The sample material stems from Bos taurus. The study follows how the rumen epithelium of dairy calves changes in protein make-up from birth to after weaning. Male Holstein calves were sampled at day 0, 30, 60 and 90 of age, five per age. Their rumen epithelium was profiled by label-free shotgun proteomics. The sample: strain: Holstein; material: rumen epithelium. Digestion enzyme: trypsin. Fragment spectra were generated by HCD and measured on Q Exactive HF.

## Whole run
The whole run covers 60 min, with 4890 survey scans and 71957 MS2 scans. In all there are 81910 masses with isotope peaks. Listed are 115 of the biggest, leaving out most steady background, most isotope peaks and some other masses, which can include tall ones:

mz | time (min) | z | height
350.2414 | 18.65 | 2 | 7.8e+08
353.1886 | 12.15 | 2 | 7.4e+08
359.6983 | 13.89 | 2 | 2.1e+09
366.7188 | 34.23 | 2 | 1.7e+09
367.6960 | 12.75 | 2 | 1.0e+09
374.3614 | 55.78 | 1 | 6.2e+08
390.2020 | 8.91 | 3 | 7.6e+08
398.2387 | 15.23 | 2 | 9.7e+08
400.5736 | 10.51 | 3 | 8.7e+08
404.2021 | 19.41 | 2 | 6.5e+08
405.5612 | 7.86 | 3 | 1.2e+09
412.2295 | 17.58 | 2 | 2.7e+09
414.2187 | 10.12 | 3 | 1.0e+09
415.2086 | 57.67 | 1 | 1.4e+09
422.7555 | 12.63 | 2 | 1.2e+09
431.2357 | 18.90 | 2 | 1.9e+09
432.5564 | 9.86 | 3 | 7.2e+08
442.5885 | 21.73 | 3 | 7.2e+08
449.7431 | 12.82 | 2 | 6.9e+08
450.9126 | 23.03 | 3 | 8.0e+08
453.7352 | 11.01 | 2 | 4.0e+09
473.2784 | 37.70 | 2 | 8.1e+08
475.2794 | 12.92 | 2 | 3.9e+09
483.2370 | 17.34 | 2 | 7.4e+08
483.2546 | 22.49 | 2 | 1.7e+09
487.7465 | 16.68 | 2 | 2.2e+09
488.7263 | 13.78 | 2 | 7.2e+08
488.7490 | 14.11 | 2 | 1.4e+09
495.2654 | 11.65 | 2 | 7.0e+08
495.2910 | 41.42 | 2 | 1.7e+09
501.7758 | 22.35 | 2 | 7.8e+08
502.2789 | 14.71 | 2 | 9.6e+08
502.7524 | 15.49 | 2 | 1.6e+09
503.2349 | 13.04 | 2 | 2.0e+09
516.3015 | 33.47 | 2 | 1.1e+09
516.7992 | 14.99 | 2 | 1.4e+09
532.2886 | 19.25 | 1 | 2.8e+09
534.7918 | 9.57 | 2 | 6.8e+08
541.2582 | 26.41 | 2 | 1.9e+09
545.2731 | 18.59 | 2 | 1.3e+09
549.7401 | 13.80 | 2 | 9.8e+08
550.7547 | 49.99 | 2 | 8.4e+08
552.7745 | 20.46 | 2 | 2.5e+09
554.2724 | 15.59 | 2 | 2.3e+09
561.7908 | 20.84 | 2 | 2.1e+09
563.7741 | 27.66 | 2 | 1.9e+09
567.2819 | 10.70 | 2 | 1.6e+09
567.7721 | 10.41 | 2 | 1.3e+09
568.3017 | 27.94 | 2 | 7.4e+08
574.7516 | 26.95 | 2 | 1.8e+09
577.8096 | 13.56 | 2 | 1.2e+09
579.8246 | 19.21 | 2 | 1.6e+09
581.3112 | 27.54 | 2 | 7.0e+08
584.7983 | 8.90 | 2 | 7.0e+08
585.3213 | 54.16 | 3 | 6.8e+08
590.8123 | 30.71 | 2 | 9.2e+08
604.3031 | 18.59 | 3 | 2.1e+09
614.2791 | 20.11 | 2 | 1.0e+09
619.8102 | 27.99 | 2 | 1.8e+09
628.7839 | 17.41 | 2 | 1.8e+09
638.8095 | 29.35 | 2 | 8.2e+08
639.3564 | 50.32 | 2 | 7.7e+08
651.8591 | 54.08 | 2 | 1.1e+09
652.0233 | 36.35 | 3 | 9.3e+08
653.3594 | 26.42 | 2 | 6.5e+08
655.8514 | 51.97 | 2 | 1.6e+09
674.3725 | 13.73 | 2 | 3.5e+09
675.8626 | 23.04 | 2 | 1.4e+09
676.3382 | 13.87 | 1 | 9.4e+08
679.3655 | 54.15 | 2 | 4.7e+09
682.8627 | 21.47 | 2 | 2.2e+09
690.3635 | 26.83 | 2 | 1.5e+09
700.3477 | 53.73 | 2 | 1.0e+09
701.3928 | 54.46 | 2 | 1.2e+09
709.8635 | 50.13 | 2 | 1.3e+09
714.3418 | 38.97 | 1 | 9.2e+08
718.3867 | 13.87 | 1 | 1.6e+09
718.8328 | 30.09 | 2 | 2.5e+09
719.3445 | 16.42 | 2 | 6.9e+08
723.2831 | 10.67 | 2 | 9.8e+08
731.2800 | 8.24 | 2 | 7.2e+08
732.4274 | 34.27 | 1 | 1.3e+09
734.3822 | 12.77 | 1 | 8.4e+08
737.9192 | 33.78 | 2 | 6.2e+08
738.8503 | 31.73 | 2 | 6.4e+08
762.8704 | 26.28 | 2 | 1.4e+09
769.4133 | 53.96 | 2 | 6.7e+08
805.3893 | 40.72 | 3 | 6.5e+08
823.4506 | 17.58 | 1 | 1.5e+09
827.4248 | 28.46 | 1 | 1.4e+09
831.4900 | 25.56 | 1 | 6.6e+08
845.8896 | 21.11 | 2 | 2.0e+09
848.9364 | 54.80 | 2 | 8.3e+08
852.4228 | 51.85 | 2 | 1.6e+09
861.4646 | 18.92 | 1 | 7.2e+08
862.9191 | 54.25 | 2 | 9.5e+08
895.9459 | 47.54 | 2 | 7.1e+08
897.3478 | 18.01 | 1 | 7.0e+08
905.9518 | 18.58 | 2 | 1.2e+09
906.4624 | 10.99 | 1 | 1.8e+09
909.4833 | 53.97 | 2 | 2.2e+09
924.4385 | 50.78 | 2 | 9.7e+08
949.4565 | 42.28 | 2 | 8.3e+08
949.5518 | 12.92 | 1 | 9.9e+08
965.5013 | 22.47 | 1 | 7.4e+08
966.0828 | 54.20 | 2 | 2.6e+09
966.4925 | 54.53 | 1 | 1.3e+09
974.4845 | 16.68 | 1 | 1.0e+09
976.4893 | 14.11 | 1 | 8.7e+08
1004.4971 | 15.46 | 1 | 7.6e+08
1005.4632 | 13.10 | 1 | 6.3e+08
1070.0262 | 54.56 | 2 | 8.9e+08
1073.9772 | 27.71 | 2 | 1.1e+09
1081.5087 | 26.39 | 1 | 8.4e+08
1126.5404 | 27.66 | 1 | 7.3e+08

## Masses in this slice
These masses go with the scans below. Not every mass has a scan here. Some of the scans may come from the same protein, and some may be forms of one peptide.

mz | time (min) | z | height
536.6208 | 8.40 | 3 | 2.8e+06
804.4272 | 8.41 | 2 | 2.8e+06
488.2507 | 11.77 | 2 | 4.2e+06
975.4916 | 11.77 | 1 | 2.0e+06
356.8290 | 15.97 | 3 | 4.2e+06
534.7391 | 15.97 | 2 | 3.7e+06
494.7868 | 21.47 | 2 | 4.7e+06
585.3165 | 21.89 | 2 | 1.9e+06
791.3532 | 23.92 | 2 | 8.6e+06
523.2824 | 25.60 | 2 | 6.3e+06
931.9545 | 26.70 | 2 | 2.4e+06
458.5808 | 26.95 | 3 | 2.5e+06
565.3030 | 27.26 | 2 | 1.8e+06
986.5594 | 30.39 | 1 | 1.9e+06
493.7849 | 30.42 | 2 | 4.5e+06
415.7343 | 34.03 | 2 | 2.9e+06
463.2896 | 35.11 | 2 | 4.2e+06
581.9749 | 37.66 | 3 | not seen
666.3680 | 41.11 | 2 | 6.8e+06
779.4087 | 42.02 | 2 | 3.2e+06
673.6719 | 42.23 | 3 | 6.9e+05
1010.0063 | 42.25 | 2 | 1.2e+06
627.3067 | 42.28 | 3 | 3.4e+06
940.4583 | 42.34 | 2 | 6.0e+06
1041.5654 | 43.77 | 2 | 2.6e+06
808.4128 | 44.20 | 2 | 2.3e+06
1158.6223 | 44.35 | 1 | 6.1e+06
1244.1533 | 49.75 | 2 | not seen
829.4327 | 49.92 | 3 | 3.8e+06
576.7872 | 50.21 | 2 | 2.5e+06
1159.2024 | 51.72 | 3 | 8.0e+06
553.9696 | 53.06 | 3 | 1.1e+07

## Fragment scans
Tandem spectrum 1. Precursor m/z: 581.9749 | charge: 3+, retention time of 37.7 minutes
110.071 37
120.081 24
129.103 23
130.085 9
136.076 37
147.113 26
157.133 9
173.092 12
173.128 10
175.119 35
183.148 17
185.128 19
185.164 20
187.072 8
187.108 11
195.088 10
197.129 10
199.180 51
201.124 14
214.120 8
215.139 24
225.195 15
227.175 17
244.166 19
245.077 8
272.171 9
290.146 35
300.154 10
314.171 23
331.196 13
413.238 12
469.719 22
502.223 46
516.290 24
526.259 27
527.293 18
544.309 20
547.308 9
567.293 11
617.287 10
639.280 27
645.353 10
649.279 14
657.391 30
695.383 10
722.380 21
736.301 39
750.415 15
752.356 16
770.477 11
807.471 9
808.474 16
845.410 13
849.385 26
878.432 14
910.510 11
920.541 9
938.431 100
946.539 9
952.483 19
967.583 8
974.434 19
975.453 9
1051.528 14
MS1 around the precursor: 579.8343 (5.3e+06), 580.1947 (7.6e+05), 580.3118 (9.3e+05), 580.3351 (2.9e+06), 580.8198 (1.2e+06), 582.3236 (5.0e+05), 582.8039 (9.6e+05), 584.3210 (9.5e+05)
Fragment assignments: 147.113 is y1 | 244.166 is y2 | 331.196 is y3 | 544.309 is y5 | 657.391 is y6 | 770.477 is y7 | 617.287 is b6 | 845.410 is b8 | 974.434 is b9 | 129.103 is y1-H2O | 130.085 is y1-NH3 | 314.171 is y3-NH3 | 413.238 is y4-NH3
Peptide matches:
* KSSEQGLDELINVSPK	0.99
From: Sciellin (SCEL, A0A3Q1LGF4)

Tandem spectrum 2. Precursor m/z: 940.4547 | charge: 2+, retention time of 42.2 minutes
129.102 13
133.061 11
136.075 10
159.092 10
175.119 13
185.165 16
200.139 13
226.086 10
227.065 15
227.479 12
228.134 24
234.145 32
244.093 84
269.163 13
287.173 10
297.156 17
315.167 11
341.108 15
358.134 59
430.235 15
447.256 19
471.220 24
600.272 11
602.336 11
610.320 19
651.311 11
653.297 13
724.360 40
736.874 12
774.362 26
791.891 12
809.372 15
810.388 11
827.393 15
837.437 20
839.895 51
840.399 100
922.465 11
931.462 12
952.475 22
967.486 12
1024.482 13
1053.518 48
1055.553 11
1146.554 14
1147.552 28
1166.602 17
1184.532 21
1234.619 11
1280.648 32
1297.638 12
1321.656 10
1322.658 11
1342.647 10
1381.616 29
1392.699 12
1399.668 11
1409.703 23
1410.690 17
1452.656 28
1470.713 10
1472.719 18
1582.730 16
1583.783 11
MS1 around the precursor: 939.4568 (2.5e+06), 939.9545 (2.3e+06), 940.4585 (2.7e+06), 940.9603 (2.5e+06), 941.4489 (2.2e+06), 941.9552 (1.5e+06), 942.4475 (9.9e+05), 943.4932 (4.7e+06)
Fragment assignments: 234.145 is y2 | 447.256 is y4 | 610.320 is y5 | 724.360 is y6 | 837.437 is y7 | 952.475 is y8 | 1053.518 is y9 | 1166.602 is y10 | 1280.648 is y11 | 1409.703 is y12 | 244.093 is b2 | 358.134 is b3 | 471.220 is b4 | 600.272 is b5 | 827.393 is b7 | 129.102 is y1-H2O | 430.235 is y4-NH3 | 810.388 is y14-NH3^2 | 226.086 is b2-H2O | 227.065 is b2-NH3 | 341.108 is b3-NH3 | 809.372 is b7-H2O | 931.462 is prec-H2O^2 | 200.139 is int NL-CO | 228.134 is int NL | 136.075 is Imm-Y
Peptide matches:
* DQNLENLTDINYNVSK	0.99
From: Sciellin (SCEL, A0A3Q1LGF4)

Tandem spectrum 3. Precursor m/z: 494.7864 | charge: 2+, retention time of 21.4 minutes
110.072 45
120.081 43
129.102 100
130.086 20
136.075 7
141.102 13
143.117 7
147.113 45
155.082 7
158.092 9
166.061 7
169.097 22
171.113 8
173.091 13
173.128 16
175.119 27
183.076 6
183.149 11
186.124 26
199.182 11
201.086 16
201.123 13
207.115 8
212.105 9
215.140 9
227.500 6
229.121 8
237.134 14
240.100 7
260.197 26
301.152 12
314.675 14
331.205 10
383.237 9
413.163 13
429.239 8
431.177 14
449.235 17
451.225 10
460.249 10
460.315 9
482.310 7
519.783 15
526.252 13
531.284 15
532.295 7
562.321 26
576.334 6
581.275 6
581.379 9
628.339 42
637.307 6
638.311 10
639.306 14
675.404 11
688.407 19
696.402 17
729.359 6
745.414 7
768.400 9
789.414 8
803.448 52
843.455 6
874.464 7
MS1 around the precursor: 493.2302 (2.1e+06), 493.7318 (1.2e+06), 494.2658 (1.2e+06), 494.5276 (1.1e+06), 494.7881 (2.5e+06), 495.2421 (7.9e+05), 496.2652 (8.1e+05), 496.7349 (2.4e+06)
Fragment assignments: 147.113 is y1 | 260.197 is y2 | 460.315 is y4 | 803.448 is y7 | 186.124 is b2 | 301.152 is b3 | 129.102 is y1-H2O | 130.086 is y1-NH3 | 169.097 is b2-NH3 | 431.177 is int DLDS
Peptide matches:
* GKDLDSIIK	0.99
From: a variant or close relative of Sciellin (SCEL, A0A3Q1LGF4)

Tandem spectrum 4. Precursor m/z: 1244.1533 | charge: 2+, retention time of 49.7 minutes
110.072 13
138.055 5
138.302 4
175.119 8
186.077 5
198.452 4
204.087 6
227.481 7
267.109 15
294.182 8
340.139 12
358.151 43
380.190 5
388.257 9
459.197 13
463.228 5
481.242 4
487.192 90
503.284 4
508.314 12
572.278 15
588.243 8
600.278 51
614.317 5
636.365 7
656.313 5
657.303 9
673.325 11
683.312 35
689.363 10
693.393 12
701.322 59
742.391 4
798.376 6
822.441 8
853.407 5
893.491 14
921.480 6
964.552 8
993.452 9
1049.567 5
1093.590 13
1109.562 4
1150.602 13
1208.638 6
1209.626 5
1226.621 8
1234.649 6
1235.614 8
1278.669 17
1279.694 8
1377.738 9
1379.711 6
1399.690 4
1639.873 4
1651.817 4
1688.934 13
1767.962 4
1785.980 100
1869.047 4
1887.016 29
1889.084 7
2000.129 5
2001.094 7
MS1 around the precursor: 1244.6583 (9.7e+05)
Fragment assignments: 294.182 is y2 | 508.314 is y4 | 636.365 is y6 | 693.393 is y7 | 822.441 is y8 | 1049.567 is y10 | 1150.602 is y11 | 1278.669 is y12 | 1377.738 is y13 | 689.363 is y13^2 | 1688.934 is y16 | 1785.980 is y17 | 893.491 is y17^2 | 1887.016 is y18 | 2000.129 is y19 | 358.151 is b3 | 487.192 is b4 | 600.278 is b5 | 701.322 is b6 | 798.376 is b7 | 1109.562 is b10 | 1208.638 is b11 | 1767.962 is y17-H2O | 340.139 is b3-H2O | 683.312 is b6-H2O | 459.197 is a4 | 1234.649 is prec-H2O^2 | 267.109 is int HE | 380.190 is int HEI | 481.242 is int HEIT | 110.072 is Imm-H
Peptide matches:
* GYHEITPPTLVQTQVEGGATLFK as its M+1 isotope	0.99
From: Asparagine--tRNA ligase, cytoplasmic (NARS, Q2KJG3)

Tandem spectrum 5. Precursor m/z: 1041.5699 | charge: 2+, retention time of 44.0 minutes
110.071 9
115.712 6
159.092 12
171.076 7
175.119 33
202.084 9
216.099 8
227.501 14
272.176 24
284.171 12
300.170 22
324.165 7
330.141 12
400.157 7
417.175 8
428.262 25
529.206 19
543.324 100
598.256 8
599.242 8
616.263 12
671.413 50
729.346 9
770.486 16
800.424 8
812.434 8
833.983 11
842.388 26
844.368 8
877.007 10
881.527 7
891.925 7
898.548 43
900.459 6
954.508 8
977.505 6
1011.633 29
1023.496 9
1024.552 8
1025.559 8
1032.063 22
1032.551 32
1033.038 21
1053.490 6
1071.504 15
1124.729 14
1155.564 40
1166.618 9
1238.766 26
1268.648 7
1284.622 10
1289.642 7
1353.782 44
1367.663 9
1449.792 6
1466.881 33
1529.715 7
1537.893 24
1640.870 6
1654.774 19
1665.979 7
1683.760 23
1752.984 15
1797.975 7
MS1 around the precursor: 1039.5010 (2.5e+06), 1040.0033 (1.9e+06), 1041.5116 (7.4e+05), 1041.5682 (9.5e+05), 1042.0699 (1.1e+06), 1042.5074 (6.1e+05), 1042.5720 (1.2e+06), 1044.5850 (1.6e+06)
Fragment assignments: 175.119 is y1 | 543.324 is y5 | 671.413 is y6 | 770.486 is y7 | 898.548 is y8 | 1011.633 is y9 | 1124.729 is y10 | 1238.766 is y11 | 1353.782 is y12 | 1466.881 is y13 | 1537.893 is y14 | 1665.979 is y15 | 1752.984 is y16 | 877.007 is y16^2 | 202.084 is b2 | 330.141 is b3 | 417.175 is b4 | 616.263 is b6 | 729.346 is b7 | 844.368 is b8 | 1071.504 is b10 | 954.508 is b18^2 | 428.262 is y4-H2O | 881.527 is y8-NH3 | 598.256 is b6-H2O | 599.242 is b6-NH3 | 1053.490 is b10-H2O | 1032.551 is prec-H2O^2 | 1033.038 is prec-NH3^2 | 216.099 is int QS
Peptide matches:
* SNQSQALDNLIQVKPSALR	0.99
From: Sciellin (SCEL, A0A3Q1LGF4)

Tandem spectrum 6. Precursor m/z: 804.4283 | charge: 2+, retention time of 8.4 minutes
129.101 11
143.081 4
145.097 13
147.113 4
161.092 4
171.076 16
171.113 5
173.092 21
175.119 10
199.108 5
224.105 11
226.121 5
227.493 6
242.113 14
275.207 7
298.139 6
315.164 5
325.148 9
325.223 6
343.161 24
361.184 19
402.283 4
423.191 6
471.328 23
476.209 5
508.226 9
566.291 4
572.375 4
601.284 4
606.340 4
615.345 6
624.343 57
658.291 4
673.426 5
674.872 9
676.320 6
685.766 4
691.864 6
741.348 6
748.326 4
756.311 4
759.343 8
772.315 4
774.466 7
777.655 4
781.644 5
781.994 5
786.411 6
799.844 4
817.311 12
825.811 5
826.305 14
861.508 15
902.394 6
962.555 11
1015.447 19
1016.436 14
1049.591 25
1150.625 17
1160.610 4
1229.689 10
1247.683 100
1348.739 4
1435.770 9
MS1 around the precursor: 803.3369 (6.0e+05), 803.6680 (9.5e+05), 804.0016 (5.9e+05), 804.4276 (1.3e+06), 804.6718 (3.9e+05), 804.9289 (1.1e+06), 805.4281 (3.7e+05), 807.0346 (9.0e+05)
Fragment assignments: 147.113 is y1 | 275.207 is y2 | 471.328 is y4 | 572.375 is y5 | 673.426 is y6 | 774.466 is y7 | 861.508 is y8 | 962.555 is y9 | 1049.591 is y10 | 1150.625 is y11 | 1247.683 is y12 | 624.343 is y12^2 | 1348.739 is y13 | 674.872 is y13^2 | 1435.770 is y14 | 173.092 is b2 | 129.101 is y1-H2O | 1229.689 is y12-H2O | 615.345 is y12-H2O^2 | 242.113 is b3-H2O | 343.161 is b4-H2O | 145.097 is a2 | 171.113 is int TP-CO | 199.108 is int TP | 325.223 is int PVK
Peptide matches:
* ATSTPTSTSTTTPVKK	0.99
From: Sciellin (SCEL, A0A3Q1LGF4)

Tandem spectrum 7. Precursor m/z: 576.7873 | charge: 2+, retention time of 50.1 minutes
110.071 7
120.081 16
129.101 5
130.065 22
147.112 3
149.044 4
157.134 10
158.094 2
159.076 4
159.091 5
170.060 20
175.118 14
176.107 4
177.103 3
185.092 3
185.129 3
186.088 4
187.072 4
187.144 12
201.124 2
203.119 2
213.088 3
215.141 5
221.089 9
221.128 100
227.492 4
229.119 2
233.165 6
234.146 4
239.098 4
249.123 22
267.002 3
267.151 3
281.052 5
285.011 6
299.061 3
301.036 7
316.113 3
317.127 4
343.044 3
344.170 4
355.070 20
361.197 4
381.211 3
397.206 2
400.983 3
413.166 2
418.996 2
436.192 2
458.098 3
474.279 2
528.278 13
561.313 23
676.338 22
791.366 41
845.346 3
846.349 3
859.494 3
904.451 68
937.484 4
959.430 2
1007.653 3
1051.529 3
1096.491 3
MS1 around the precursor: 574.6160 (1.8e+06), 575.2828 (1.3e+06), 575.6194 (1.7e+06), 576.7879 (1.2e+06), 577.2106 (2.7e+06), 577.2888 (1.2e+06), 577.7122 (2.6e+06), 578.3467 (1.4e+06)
Fragment assignments: 175.118 is y1 | 361.197 is y2 | 474.279 is y3 | 561.313 is y4 | 676.338 is y5 | 791.366 is y6 | 904.451 is y7 | 249.123 is b2 | 158.094 is y1-NH3 | 344.170 is y2-NH3 | 221.128 is a2 | 201.124 is int SI | 229.119 is int LD | 120.081 is Imm-F | 159.091 is Imm-W
Peptide matches:
* TFLDDSIWR	0.99
From: Cytoplasmic FMR1-interacting protein (CYFIP1, E1BN47)

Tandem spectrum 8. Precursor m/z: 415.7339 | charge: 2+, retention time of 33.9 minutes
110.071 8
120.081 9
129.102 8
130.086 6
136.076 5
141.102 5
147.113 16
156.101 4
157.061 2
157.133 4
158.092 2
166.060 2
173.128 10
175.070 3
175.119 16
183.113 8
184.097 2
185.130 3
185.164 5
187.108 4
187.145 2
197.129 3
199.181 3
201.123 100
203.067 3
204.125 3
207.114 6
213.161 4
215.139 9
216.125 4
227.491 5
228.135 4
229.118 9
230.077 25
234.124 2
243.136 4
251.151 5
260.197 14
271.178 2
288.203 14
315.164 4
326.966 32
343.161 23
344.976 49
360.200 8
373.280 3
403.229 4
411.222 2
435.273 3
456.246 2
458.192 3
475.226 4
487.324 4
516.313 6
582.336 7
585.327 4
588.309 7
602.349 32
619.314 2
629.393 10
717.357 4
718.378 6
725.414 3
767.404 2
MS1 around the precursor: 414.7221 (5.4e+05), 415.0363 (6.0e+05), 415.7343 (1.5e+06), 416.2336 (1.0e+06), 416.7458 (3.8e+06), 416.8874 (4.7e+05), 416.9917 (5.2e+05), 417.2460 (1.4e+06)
Fragment assignments: 147.113 is y1 | 260.197 is y2 | 373.280 is y3 | 487.324 is y4 | 602.349 is y5 | 229.118 is b2 | 458.192 is b4 | 129.102 is y1-H2O | 130.086 is y1-NH3 | 585.327 is y5-NH3 | 201.123 is a2 | 343.161 is int LDN | 456.246 is int LDNL
Peptide matches:
* DLDNLIK	0.50
* DLDNILK	0.50
Leucine and isoleucine cannot be told apart here.
From: Sciellin (SCEL, A0A3Q1LGF4)

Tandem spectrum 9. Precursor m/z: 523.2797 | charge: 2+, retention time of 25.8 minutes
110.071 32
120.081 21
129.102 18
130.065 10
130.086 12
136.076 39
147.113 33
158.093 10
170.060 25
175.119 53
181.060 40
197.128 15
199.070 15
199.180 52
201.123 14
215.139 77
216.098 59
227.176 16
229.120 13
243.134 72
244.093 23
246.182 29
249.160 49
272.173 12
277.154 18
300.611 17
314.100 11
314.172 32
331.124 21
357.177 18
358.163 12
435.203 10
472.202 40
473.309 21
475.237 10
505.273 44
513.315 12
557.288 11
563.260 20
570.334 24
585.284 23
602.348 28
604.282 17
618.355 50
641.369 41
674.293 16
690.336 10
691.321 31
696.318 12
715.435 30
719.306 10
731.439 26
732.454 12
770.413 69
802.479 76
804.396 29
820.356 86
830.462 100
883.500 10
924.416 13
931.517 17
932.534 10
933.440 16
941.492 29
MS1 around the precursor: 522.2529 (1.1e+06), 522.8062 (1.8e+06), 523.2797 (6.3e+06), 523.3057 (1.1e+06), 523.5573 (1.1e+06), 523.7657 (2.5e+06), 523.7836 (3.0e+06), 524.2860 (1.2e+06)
Fragment assignments: 147.113 is y1 | 246.182 is y2 | 473.309 is y4 | 602.348 is y5 | 715.435 is y6 | 830.462 is y7 | 216.098 is b2 | 331.124 is b3 | 129.102 is y1-H2O | 130.086 is y1-NH3 | 941.492 is y8-NH3 | 199.070 is b2-NH3 | 314.100 is b3-NH3 | 357.177 is int QDL | 358.163 is int DLE | 472.202 is int DLEN
Peptide matches:
* SQDLENIVK	0.99
From: Sciellin (SCEL, A0A3Q1LGF4)

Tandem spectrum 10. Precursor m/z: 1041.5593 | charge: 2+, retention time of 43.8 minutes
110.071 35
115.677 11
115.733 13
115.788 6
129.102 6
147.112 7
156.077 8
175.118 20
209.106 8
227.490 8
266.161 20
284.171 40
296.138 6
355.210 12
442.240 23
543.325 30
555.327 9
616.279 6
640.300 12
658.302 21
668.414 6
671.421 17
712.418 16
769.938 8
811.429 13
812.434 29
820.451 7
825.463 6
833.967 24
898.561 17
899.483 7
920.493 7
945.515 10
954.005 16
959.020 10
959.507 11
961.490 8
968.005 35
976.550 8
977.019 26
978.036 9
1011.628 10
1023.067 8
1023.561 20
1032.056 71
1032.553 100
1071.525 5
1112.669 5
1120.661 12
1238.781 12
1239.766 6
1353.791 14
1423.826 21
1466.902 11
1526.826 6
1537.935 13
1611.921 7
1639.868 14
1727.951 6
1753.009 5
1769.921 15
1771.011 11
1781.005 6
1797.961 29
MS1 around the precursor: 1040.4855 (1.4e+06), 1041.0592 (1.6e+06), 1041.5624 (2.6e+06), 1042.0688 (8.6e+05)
The same precursor as scan 5 and at about the same time. Recurring here: that scan's y5, y6, y8, y9, y11, y12, y13 and y16.
Fragment assignments: 175.118 is y1 | 543.325 is y5 | 671.421 is y6 | 898.561 is y8 | 1011.628 is y9 | 1238.781 is y11 | 1353.791 is y12 | 1466.902 is y13 | 1537.935 is y14 | 1753.009 is y16 | 616.279 is b6 | 1071.525 is b10 | 945.515 is b18-H2O^2 | 1032.553 is prec-H2O^2
Peptide matches:
* SNQSQALDNLIQVKPSALR	0.90
From: Sciellin (SCEL, A0A3Q1LGF4)
Probable second peptide in the scan: ELGDKDFRPLQNLLSAHK [z=2] - 147.112 is y1 | 284.171 is y2 | 355.210 is y3 | 555.327 is y5 | 668.414 is y6 | 1120.661 is y10 | 1423.826 is y12 | 1797.961 is b16

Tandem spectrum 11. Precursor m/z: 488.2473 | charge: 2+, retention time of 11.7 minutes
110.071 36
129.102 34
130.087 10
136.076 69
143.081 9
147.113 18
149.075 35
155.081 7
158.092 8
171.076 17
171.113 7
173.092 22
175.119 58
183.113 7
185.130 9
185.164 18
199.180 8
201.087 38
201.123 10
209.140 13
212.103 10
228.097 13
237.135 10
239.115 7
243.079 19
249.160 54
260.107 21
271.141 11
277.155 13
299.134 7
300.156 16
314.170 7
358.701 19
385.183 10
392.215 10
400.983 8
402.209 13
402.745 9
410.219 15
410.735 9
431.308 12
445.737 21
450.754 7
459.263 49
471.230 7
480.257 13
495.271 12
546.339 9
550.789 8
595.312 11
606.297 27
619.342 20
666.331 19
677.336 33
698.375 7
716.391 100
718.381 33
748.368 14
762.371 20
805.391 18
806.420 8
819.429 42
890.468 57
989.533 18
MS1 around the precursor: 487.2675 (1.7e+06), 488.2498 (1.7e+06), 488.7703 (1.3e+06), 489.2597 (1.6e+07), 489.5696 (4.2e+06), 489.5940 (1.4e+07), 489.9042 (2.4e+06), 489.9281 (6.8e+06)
Fragment assignments: 147.113 is y1 | 392.215 is y4 | 619.342 is y7 | 716.391 is y8 | 358.701 is y8^2 | 260.107 is b2 | 129.102 is y1-H2O | 130.087 is y1-NH3 | 201.123 is y2-NH3 | 243.079 is b2-NH3
Peptide matches:
* MQPGGLSSAK	0.90
From: Sciellin (SCEL, A0A3Q1LGF4)

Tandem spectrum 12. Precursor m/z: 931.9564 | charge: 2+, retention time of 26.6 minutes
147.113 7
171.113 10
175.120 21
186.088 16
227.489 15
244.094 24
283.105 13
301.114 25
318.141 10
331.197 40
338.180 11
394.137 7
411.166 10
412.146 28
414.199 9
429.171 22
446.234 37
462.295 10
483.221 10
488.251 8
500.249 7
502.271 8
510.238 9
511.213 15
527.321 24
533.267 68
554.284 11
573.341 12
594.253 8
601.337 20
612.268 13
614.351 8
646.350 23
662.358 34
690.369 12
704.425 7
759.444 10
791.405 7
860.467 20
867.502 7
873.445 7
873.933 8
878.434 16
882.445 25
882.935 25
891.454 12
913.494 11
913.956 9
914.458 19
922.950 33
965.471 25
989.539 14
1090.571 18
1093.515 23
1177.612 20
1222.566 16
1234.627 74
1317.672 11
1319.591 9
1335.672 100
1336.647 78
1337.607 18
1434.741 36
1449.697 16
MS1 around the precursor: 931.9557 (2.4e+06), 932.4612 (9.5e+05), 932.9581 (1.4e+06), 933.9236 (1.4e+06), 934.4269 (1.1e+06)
Fragment assignments: 175.120 is y1 | 446.234 is y4 | 533.267 is y5 | 646.350 is y6 | 759.444 is y7 | 989.539 is y9 | 1090.571 is y10 | 1177.612 is y11 | 1234.627 is y12 | 1335.672 is y13 | 1434.741 is y14 | 244.094 is b2 | 301.114 is b3 | 429.171 is b4 | 1317.672 is y13-H2O | 283.105 is b3-H2O | 411.166 is b4-H2O | 412.146 is b4-NH3 | 510.238 is b5-H2O | 511.213 is b5-NH3 | 612.268 is b6-NH3 | 922.950 is prec-H2O^2 | 186.088 is int GQ
Peptide matches:
* QDGQVTGSTETLISPSSR	0.99
From: Sciellin (SCEL, A0A3Q1LGF4)

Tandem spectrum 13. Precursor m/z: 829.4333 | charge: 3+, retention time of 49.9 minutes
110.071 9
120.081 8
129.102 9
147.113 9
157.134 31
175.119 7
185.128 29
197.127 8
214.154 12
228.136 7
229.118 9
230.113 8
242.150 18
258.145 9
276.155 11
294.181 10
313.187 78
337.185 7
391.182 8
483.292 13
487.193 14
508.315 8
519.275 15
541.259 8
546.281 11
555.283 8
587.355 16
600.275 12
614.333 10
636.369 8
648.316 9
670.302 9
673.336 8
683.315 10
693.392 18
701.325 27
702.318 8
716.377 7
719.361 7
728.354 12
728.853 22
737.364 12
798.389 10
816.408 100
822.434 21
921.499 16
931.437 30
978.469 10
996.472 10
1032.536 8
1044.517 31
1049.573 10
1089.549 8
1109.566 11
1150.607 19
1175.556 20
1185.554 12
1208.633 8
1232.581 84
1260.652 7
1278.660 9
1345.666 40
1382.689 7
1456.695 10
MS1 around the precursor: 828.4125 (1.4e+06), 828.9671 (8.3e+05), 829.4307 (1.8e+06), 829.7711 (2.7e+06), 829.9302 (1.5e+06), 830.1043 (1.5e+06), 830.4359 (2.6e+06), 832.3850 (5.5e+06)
Fragment assignments: 147.113 is y1 | 294.181 is y2 | 508.315 is y4 | 636.369 is y6 | 693.392 is y7 | 822.434 is y8 | 921.499 is y9 | 1049.573 is y10 | 1150.607 is y11 | 1278.660 is y12 | 487.193 is b4 | 600.275 is b5 | 701.325 is b6 | 798.389 is b7 | 996.472 is b9 | 1109.566 is b10 | 555.283 is b10^2 | 1208.633 is b11 | 719.361 is b13^2 | 129.102 is y1-H2O | 1032.536 is y10-NH3 | 1260.652 is y12-H2O | 683.315 is b6-H2O | 978.469 is b9-H2O | 546.281 is b10-H2O^2 | 230.113 is int GAT | 110.071 is Imm-H | 120.081 is Imm-F
Peptide matches:
* GYHEITPPTLVQTQVEGGATLFK	0.99
From: Asparagine--tRNA ligase, cytoplasmic (NARS, Q2KJG3)

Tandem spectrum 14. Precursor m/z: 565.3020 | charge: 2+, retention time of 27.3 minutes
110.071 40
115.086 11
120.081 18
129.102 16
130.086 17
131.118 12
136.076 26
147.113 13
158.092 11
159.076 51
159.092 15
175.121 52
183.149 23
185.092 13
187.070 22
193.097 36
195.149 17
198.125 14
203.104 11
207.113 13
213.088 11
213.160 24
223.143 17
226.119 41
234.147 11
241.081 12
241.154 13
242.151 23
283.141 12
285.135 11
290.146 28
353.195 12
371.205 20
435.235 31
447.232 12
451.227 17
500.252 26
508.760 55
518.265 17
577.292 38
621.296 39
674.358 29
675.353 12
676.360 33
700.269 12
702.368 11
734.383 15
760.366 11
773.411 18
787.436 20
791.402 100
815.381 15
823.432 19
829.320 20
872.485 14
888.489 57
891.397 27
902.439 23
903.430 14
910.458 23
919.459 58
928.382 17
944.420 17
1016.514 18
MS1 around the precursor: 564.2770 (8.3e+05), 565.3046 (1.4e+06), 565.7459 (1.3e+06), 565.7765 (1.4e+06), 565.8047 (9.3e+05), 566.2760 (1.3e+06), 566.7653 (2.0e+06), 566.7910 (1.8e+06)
Fragment assignments: 175.121 is y1 | 435.235 is y3 | 621.296 is y5 | 734.383 is y6 | 791.402 is y7 | 919.459 is y8 | 1016.514 is y9 | 508.760 is y9^2 | 158.092 is y1-NH3 | 902.439 is y8-NH3 | 451.227 is y8-H2O^2 | 500.252 is y9-NH3^2 | 183.149 is a2 | 283.141 is int PQG | 136.076 is Imm-Y
Peptide matches:
* LPQGLGEPYR	0.99
From: TSC22 domain family member 4 (TSC22D4, E1BFH5)
Probable second peptide in the scan: GYSFVTTAER [z=2] - 577.292 is y5 | 676.360 is y6 | 823.432 is y7 | 910.458 is y8

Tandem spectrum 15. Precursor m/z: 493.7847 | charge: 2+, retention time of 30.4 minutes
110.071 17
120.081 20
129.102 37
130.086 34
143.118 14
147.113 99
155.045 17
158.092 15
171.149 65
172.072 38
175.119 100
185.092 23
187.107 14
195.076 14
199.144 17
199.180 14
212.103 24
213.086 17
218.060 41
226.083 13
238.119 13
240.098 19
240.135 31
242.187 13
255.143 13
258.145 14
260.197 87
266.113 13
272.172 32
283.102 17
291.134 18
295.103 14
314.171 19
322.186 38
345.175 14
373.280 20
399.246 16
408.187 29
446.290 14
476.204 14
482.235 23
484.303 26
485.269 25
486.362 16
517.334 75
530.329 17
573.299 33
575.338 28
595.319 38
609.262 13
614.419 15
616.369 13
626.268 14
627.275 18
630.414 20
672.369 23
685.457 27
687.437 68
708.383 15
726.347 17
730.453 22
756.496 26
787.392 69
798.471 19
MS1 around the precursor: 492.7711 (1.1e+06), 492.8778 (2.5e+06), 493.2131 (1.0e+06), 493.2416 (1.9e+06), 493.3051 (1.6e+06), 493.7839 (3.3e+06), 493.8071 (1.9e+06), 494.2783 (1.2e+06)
Fragment assignments: 147.113 is y1 | 260.197 is y2 | 373.280 is y3 | 517.334 is y5 | 630.414 is y6 | 687.437 is y7 | 172.072 is b2 | 129.102 is y1-H2O | 130.086 is y1-NH3 | 242.187 is y2-H2O | 798.471 is y8-NH3 | 399.246 is y8-H2O^2 | 155.045 is b2-NH3 | 283.102 is b3-NH3 | 485.269 is prec-NH3^2 | 240.135 is int LGS-H2O | 258.145 is int LGS
Peptide matches:
* GNQGLGSLIK	0.99
From: Sciellin (SCEL, A0A3Q1LGF4)
Probable second peptide in the scan: QTAAQLILK [z=2] - 486.362 is y4 | 614.419 is y5 | 685.457 is y6 | 756.496 is y7

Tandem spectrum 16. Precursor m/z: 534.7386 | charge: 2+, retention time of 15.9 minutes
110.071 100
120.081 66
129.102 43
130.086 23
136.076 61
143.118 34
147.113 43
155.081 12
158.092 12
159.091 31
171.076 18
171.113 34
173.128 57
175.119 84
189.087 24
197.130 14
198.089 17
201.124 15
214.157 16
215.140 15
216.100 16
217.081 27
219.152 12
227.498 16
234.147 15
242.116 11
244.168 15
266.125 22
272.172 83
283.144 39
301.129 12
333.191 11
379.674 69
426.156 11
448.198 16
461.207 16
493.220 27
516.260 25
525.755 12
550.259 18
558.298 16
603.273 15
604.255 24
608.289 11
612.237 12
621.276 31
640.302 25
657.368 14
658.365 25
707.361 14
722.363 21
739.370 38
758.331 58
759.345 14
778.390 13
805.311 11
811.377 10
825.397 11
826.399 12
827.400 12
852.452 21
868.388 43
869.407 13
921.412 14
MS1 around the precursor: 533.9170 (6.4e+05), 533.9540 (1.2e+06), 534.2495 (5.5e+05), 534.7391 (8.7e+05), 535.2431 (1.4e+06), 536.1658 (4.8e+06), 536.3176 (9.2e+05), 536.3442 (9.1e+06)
Fragment assignments: 147.113 is y1 | 333.191 is y2 | 493.220 is y3 | 621.276 is y4 | 758.331 is y5 | 379.674 is y5^2 | 921.412 is y6 | 461.207 is y6^2 | 448.198 is b3 | 129.102 is y1-H2O | 130.086 is y1-NH3 | 603.273 is y4-H2O | 604.255 is y4-NH3 | 283.144 is a2 | 426.156 is int HQC[Carbamidomethyl] | 612.237 is int HQC[Carbamidomethyl]W | 110.071 is Imm-H | 120.081 is Imm-F | 136.076 is Imm-Y | 159.091 is Imm-W
Peptide matches:
* FYHQC[Carbamidomethyl]WK	0.99
From: CD59 glycoprotein (CD59, Q32PA1)

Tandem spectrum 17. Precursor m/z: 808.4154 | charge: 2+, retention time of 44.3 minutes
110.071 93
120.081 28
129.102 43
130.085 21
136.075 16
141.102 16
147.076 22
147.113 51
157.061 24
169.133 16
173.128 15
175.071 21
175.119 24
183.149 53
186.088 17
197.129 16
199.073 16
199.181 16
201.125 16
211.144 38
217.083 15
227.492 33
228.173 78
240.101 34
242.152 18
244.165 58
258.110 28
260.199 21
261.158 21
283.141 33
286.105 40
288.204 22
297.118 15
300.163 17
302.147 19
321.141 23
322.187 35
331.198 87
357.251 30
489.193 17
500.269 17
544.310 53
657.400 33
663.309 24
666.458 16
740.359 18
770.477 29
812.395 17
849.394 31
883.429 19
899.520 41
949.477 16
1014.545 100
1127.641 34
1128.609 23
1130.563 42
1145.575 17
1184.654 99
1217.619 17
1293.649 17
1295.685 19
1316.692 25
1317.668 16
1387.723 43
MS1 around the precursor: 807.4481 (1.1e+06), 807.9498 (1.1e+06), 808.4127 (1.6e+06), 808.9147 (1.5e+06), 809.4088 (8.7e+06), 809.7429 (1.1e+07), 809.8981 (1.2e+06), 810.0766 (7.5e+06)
Relative to scan 1, the neutral mass is about 128.09 Da lighter. Recurring here: that scan's y1, y2, y3, y5, y6 and y7. Moved by the same mass: scan 1's b6 to 489.193 (b5 here).
Fragment assignments: 147.113 is y1 | 244.165 is y2 | 331.198 is y3 | 544.310 is y5 | 657.400 is y6 | 770.477 is y7 | 899.520 is y8 | 1014.545 is y9 | 1127.641 is y10 | 1184.654 is y11 | 175.071 is b2 | 489.193 is b5 | 129.102 is y1-H2O | 130.085 is y1-NH3 | 1295.685 is y12-NH3 | 157.061 is b2-H2O | 286.105 is b3-H2O | 147.076 is a2
Peptide matches:
* SSEQGLDELINVSPK	0.99
From: Sciellin (SCEL, A0A3Q1LGF4)

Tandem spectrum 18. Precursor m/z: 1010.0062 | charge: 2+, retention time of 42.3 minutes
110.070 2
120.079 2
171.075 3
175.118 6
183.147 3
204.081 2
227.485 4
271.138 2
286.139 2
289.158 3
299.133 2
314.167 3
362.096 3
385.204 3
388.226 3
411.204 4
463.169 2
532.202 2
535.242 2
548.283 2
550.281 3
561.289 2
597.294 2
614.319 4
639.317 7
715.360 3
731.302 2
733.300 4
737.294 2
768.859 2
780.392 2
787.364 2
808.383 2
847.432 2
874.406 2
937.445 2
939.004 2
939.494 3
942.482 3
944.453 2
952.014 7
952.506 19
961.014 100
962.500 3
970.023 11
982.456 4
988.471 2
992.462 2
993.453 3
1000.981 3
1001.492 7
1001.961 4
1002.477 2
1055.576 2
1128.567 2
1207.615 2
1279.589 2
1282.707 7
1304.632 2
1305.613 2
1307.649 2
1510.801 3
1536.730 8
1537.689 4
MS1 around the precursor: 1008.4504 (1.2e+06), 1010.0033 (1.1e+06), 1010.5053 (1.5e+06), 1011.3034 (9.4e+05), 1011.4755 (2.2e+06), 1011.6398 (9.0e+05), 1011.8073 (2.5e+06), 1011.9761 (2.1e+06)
Fragment assignments: 175.118 is y1 | 289.158 is y2 | 388.226 is y3 | 614.319 is y5 | 715.360 is y6 | 942.482 is y8 | 1055.576 is y9 | 1282.707 is y11 | 1510.801 is y13 | 737.294 is b6 | 1304.632 is b11 | 597.294 is y5-NH3 | 411.204 is b4-H3PO4 | 639.317 is b6-H3PO4 | 961.014 is prec-H3PO4^2 | 1000.981 is prec-H2O^2 | 1001.492 is prec-NH3^2
Peptide matches:
* RGQS[Phospho]LDNLIQVTPEVNR	0.98
From: Sciellin (SCEL, A0A3Q1LGF4)

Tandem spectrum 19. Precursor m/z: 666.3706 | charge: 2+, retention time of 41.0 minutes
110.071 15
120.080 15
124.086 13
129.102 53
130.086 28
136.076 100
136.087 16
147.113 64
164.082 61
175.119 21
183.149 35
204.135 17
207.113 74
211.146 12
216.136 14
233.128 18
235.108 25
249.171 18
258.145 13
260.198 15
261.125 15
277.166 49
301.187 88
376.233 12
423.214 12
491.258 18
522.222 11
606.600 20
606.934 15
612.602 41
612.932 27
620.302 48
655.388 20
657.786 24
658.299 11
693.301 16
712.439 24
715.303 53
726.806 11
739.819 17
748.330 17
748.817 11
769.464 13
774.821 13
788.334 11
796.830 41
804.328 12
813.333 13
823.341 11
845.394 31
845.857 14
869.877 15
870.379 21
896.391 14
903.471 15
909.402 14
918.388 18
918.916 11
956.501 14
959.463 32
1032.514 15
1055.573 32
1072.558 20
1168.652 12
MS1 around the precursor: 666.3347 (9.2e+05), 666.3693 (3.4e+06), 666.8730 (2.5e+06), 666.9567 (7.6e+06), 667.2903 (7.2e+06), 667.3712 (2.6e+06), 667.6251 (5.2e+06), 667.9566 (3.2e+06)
Fragment assignments: 147.113 is y1 | 204.135 is y2 | 301.187 is y3 | 712.439 is y7 | 769.464 is y8 | 235.108 is b2 | 620.302 is b7 | 129.102 is y1-H2O | 130.086 is y1-NH3 | 207.113 is a2 | 120.080 is Imm-F
Peptide matches:
* SFTGGLGQLAVPGK	0.90
From: TSC22 domain family member 4 (TSC22D4, E1BFH5)

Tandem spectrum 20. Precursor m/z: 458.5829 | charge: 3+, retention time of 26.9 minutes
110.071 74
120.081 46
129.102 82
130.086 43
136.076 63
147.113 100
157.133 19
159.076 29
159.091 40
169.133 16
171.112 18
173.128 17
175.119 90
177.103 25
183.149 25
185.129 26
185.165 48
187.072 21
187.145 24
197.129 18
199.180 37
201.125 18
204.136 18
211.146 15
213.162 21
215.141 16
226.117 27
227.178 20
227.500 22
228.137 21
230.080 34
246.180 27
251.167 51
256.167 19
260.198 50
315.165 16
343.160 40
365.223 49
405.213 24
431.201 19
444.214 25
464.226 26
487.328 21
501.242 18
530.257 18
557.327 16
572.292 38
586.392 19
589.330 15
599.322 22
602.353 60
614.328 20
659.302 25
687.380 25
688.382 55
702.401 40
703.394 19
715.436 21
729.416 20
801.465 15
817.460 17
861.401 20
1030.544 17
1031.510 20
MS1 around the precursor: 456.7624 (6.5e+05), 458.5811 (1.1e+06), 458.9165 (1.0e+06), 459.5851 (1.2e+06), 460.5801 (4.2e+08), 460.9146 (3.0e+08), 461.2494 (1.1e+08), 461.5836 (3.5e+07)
Fragment assignments: 147.113 is y1 | 260.198 is y2 | 187.145 is y3^2 | 487.328 is y4 | 602.353 is y5 | 715.436 is y6 | 1030.544 is y9 | 530.257 is b5 | 659.302 is b6 | 444.214 is b8^2 | 129.102 is y1-H2O | 130.086 is y1-NH3 | 315.165 is int KGE | 343.160 is int LDN
Peptide matches:
* TNKGEELDNLIK	0.99
From: Sciellin (SCEL, A0A3Q1LGF4)

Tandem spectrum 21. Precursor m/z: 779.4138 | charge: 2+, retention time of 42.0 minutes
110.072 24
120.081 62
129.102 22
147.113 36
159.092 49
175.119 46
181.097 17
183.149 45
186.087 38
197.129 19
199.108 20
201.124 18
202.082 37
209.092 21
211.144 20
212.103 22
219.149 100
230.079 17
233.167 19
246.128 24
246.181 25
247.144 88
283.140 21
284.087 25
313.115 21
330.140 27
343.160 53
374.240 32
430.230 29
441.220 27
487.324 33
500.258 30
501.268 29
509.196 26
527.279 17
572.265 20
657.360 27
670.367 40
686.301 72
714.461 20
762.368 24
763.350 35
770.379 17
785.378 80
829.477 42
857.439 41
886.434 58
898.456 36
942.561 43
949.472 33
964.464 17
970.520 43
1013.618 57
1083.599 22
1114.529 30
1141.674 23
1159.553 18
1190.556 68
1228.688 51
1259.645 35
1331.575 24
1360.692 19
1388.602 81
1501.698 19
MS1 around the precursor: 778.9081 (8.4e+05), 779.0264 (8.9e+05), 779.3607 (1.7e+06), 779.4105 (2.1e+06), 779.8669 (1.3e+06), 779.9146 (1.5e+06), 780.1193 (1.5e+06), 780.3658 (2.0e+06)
Compared with scan 5, the neutral mass is about 524.31 Da lighter. Recurring here: that scan's b2 and b3. Shifted by that mass: scan 5's y7 to 246.181 (y2 here), y8 to 374.240 (y3 here), y9 to 487.324 (y4 here), y12 to 829.477 (y7 here), y13 to 942.561 (y8 here).
Fragment assignments: 147.113 is y1 | 246.181 is y2 | 374.240 is y3 | 487.324 is y4 | 829.477 is y7 | 942.561 is y8 | 1228.688 is y11 | 202.082 is b2 | 330.140 is b3 | 129.102 is y1-H2O | 670.367 is y12-NH3^2 | 313.115 is b3-NH3 | 343.160 is int LDN
Peptide matches:
* SNQSQALDNLIQVK	0.99
From: Sciellin (SCEL, A0A3Q1LGF4)

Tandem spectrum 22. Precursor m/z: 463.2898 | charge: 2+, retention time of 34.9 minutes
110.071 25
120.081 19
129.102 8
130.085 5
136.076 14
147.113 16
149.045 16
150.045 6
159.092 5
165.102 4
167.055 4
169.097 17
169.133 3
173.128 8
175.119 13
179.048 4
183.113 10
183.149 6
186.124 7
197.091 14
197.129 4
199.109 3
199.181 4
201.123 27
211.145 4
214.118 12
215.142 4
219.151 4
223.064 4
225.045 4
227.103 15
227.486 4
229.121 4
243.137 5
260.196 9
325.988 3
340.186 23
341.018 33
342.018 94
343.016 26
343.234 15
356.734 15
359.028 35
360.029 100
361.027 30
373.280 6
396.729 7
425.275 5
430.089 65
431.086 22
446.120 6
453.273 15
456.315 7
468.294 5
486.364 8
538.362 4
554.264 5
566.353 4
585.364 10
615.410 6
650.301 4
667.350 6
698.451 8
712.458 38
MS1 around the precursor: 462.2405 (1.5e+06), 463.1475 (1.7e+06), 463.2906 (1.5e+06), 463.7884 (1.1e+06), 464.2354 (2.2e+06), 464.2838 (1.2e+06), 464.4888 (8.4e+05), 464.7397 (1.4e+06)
Fragment assignments: 147.113 is y1 | 260.196 is y2 | 373.280 is y3 | 486.364 is y4 | 615.410 is y5 | 712.458 is y6 | 356.734 is y6^2 | 214.118 is b2 | 129.102 is y1-H2O | 130.085 is y1-NH3 | 197.091 is b2-NH3 | 186.124 is a2
Peptide matches:
* VNPEILLK	0.90
From: Sciellin (SCEL, A0A3Q1LGF4)

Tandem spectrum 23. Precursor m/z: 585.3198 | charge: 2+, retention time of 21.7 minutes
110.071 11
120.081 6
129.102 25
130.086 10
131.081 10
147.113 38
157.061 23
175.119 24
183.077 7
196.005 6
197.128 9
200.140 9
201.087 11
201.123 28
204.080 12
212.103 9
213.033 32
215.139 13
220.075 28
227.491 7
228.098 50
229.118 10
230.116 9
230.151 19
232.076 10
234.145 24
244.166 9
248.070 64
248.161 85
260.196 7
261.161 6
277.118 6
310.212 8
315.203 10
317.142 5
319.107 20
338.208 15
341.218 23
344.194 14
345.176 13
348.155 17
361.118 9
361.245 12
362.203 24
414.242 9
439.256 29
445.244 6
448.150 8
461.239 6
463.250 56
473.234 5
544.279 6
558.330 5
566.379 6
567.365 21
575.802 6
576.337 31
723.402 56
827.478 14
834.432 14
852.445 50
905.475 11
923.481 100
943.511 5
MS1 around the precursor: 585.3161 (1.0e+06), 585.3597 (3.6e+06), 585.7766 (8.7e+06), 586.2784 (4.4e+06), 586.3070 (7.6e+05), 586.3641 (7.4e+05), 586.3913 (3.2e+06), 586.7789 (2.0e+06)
Fragment assignments: 147.113 is y1 | 244.166 is y2 | 341.218 is y3 | 827.478 is y7 | 414.242 is y7^2 | 229.118 is b2 | 129.102 is y1-H2O | 130.086 is y1-NH3 | 201.123 is a2 | 120.081 is Imm-F
Peptide matches:
* DLNPNFKPPK	0.90
From: Asparagine--tRNA ligase, cytoplasmic (NARS, Q2KJG3)

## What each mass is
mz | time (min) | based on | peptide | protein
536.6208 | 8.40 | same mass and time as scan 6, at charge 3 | ATSTPTSTSTTTPVKK | SCEL
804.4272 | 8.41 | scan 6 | ATSTPTSTSTTTPVKK | SCEL
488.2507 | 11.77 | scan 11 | MQPGGLSSAK | SCEL
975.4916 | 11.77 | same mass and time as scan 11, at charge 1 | MQPGGLSSAK | SCEL
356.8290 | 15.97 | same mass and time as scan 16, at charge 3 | FYHQC[Carbamidomethyl]WK | CD59
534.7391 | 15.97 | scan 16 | FYHQC[Carbamidomethyl]WK | CD59
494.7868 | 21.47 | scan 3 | GKDLDSIIK | a variant or close relative of SCEL
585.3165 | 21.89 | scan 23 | DLNPNFKPPK | NARS
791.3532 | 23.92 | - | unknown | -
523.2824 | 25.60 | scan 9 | SQDLENIVK | SCEL
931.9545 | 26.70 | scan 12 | QDGQVTGSTETLISPSSR | SCEL
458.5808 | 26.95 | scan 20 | TNKGEELDNLIK | SCEL
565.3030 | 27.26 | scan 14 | LPQGLGEPYR | TSC22D4
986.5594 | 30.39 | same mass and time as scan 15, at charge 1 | GNQGLGSLIK | SCEL
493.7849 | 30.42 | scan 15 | GNQGLGSLIK | SCEL
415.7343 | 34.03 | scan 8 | DLDNLIK (I or L uncertain) | SCEL
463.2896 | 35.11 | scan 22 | VNPEILLK | SCEL
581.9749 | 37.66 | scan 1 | KSSEQGLDELINVSPK | SCEL
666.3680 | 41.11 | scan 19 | SFTGGLGQLAVPGK | TSC22D4
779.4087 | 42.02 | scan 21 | SNQSQALDNLIQVK | SCEL
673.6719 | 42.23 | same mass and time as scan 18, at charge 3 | RGQS[Phospho]LDNLIQVTPEVNR | SCEL
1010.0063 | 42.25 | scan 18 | RGQS[Phospho]LDNLIQVTPEVNR | SCEL
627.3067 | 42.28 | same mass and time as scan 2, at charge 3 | DQNLENLTDINYNVSK | SCEL
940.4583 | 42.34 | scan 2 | DQNLENLTDINYNVSK | SCEL
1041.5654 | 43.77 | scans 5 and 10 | SNQSQALDNLIQVKPSALR | SCEL
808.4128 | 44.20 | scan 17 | SSEQGLDELINVSPK | SCEL
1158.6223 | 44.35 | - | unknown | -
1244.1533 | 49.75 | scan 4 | GYHEITPPTLVQTQVEGGATLFK as its M+1 isotope | NARS
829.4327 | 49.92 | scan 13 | GYHEITPPTLVQTQVEGGATLFK | NARS
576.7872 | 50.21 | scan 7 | TFLDDSIWR | CYFIP1
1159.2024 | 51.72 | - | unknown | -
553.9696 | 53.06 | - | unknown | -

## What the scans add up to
- Scans 1, 2, 3, 5, 6, 8, 9, 10, 11, 12, 15, 17, 18, 20, 21 and 22: 15 peptides of Sciellin (SCEL, A0A3Q1LGF4) or of its close relatives.
- Scans 4, 13 and 23: 2 peptides of Asparagine--tRNA ligase, cytoplasmic (NARS, Q2KJG3). These scans cover residues 275-297 and 387-396 of its 559 residues.
- Scans 14 and 19: 2 peptides of TSC22 domain family member 4 (TSC22D4, E1BFH5). These scans cover residues 91-100 and 179-192 of its 415 residues.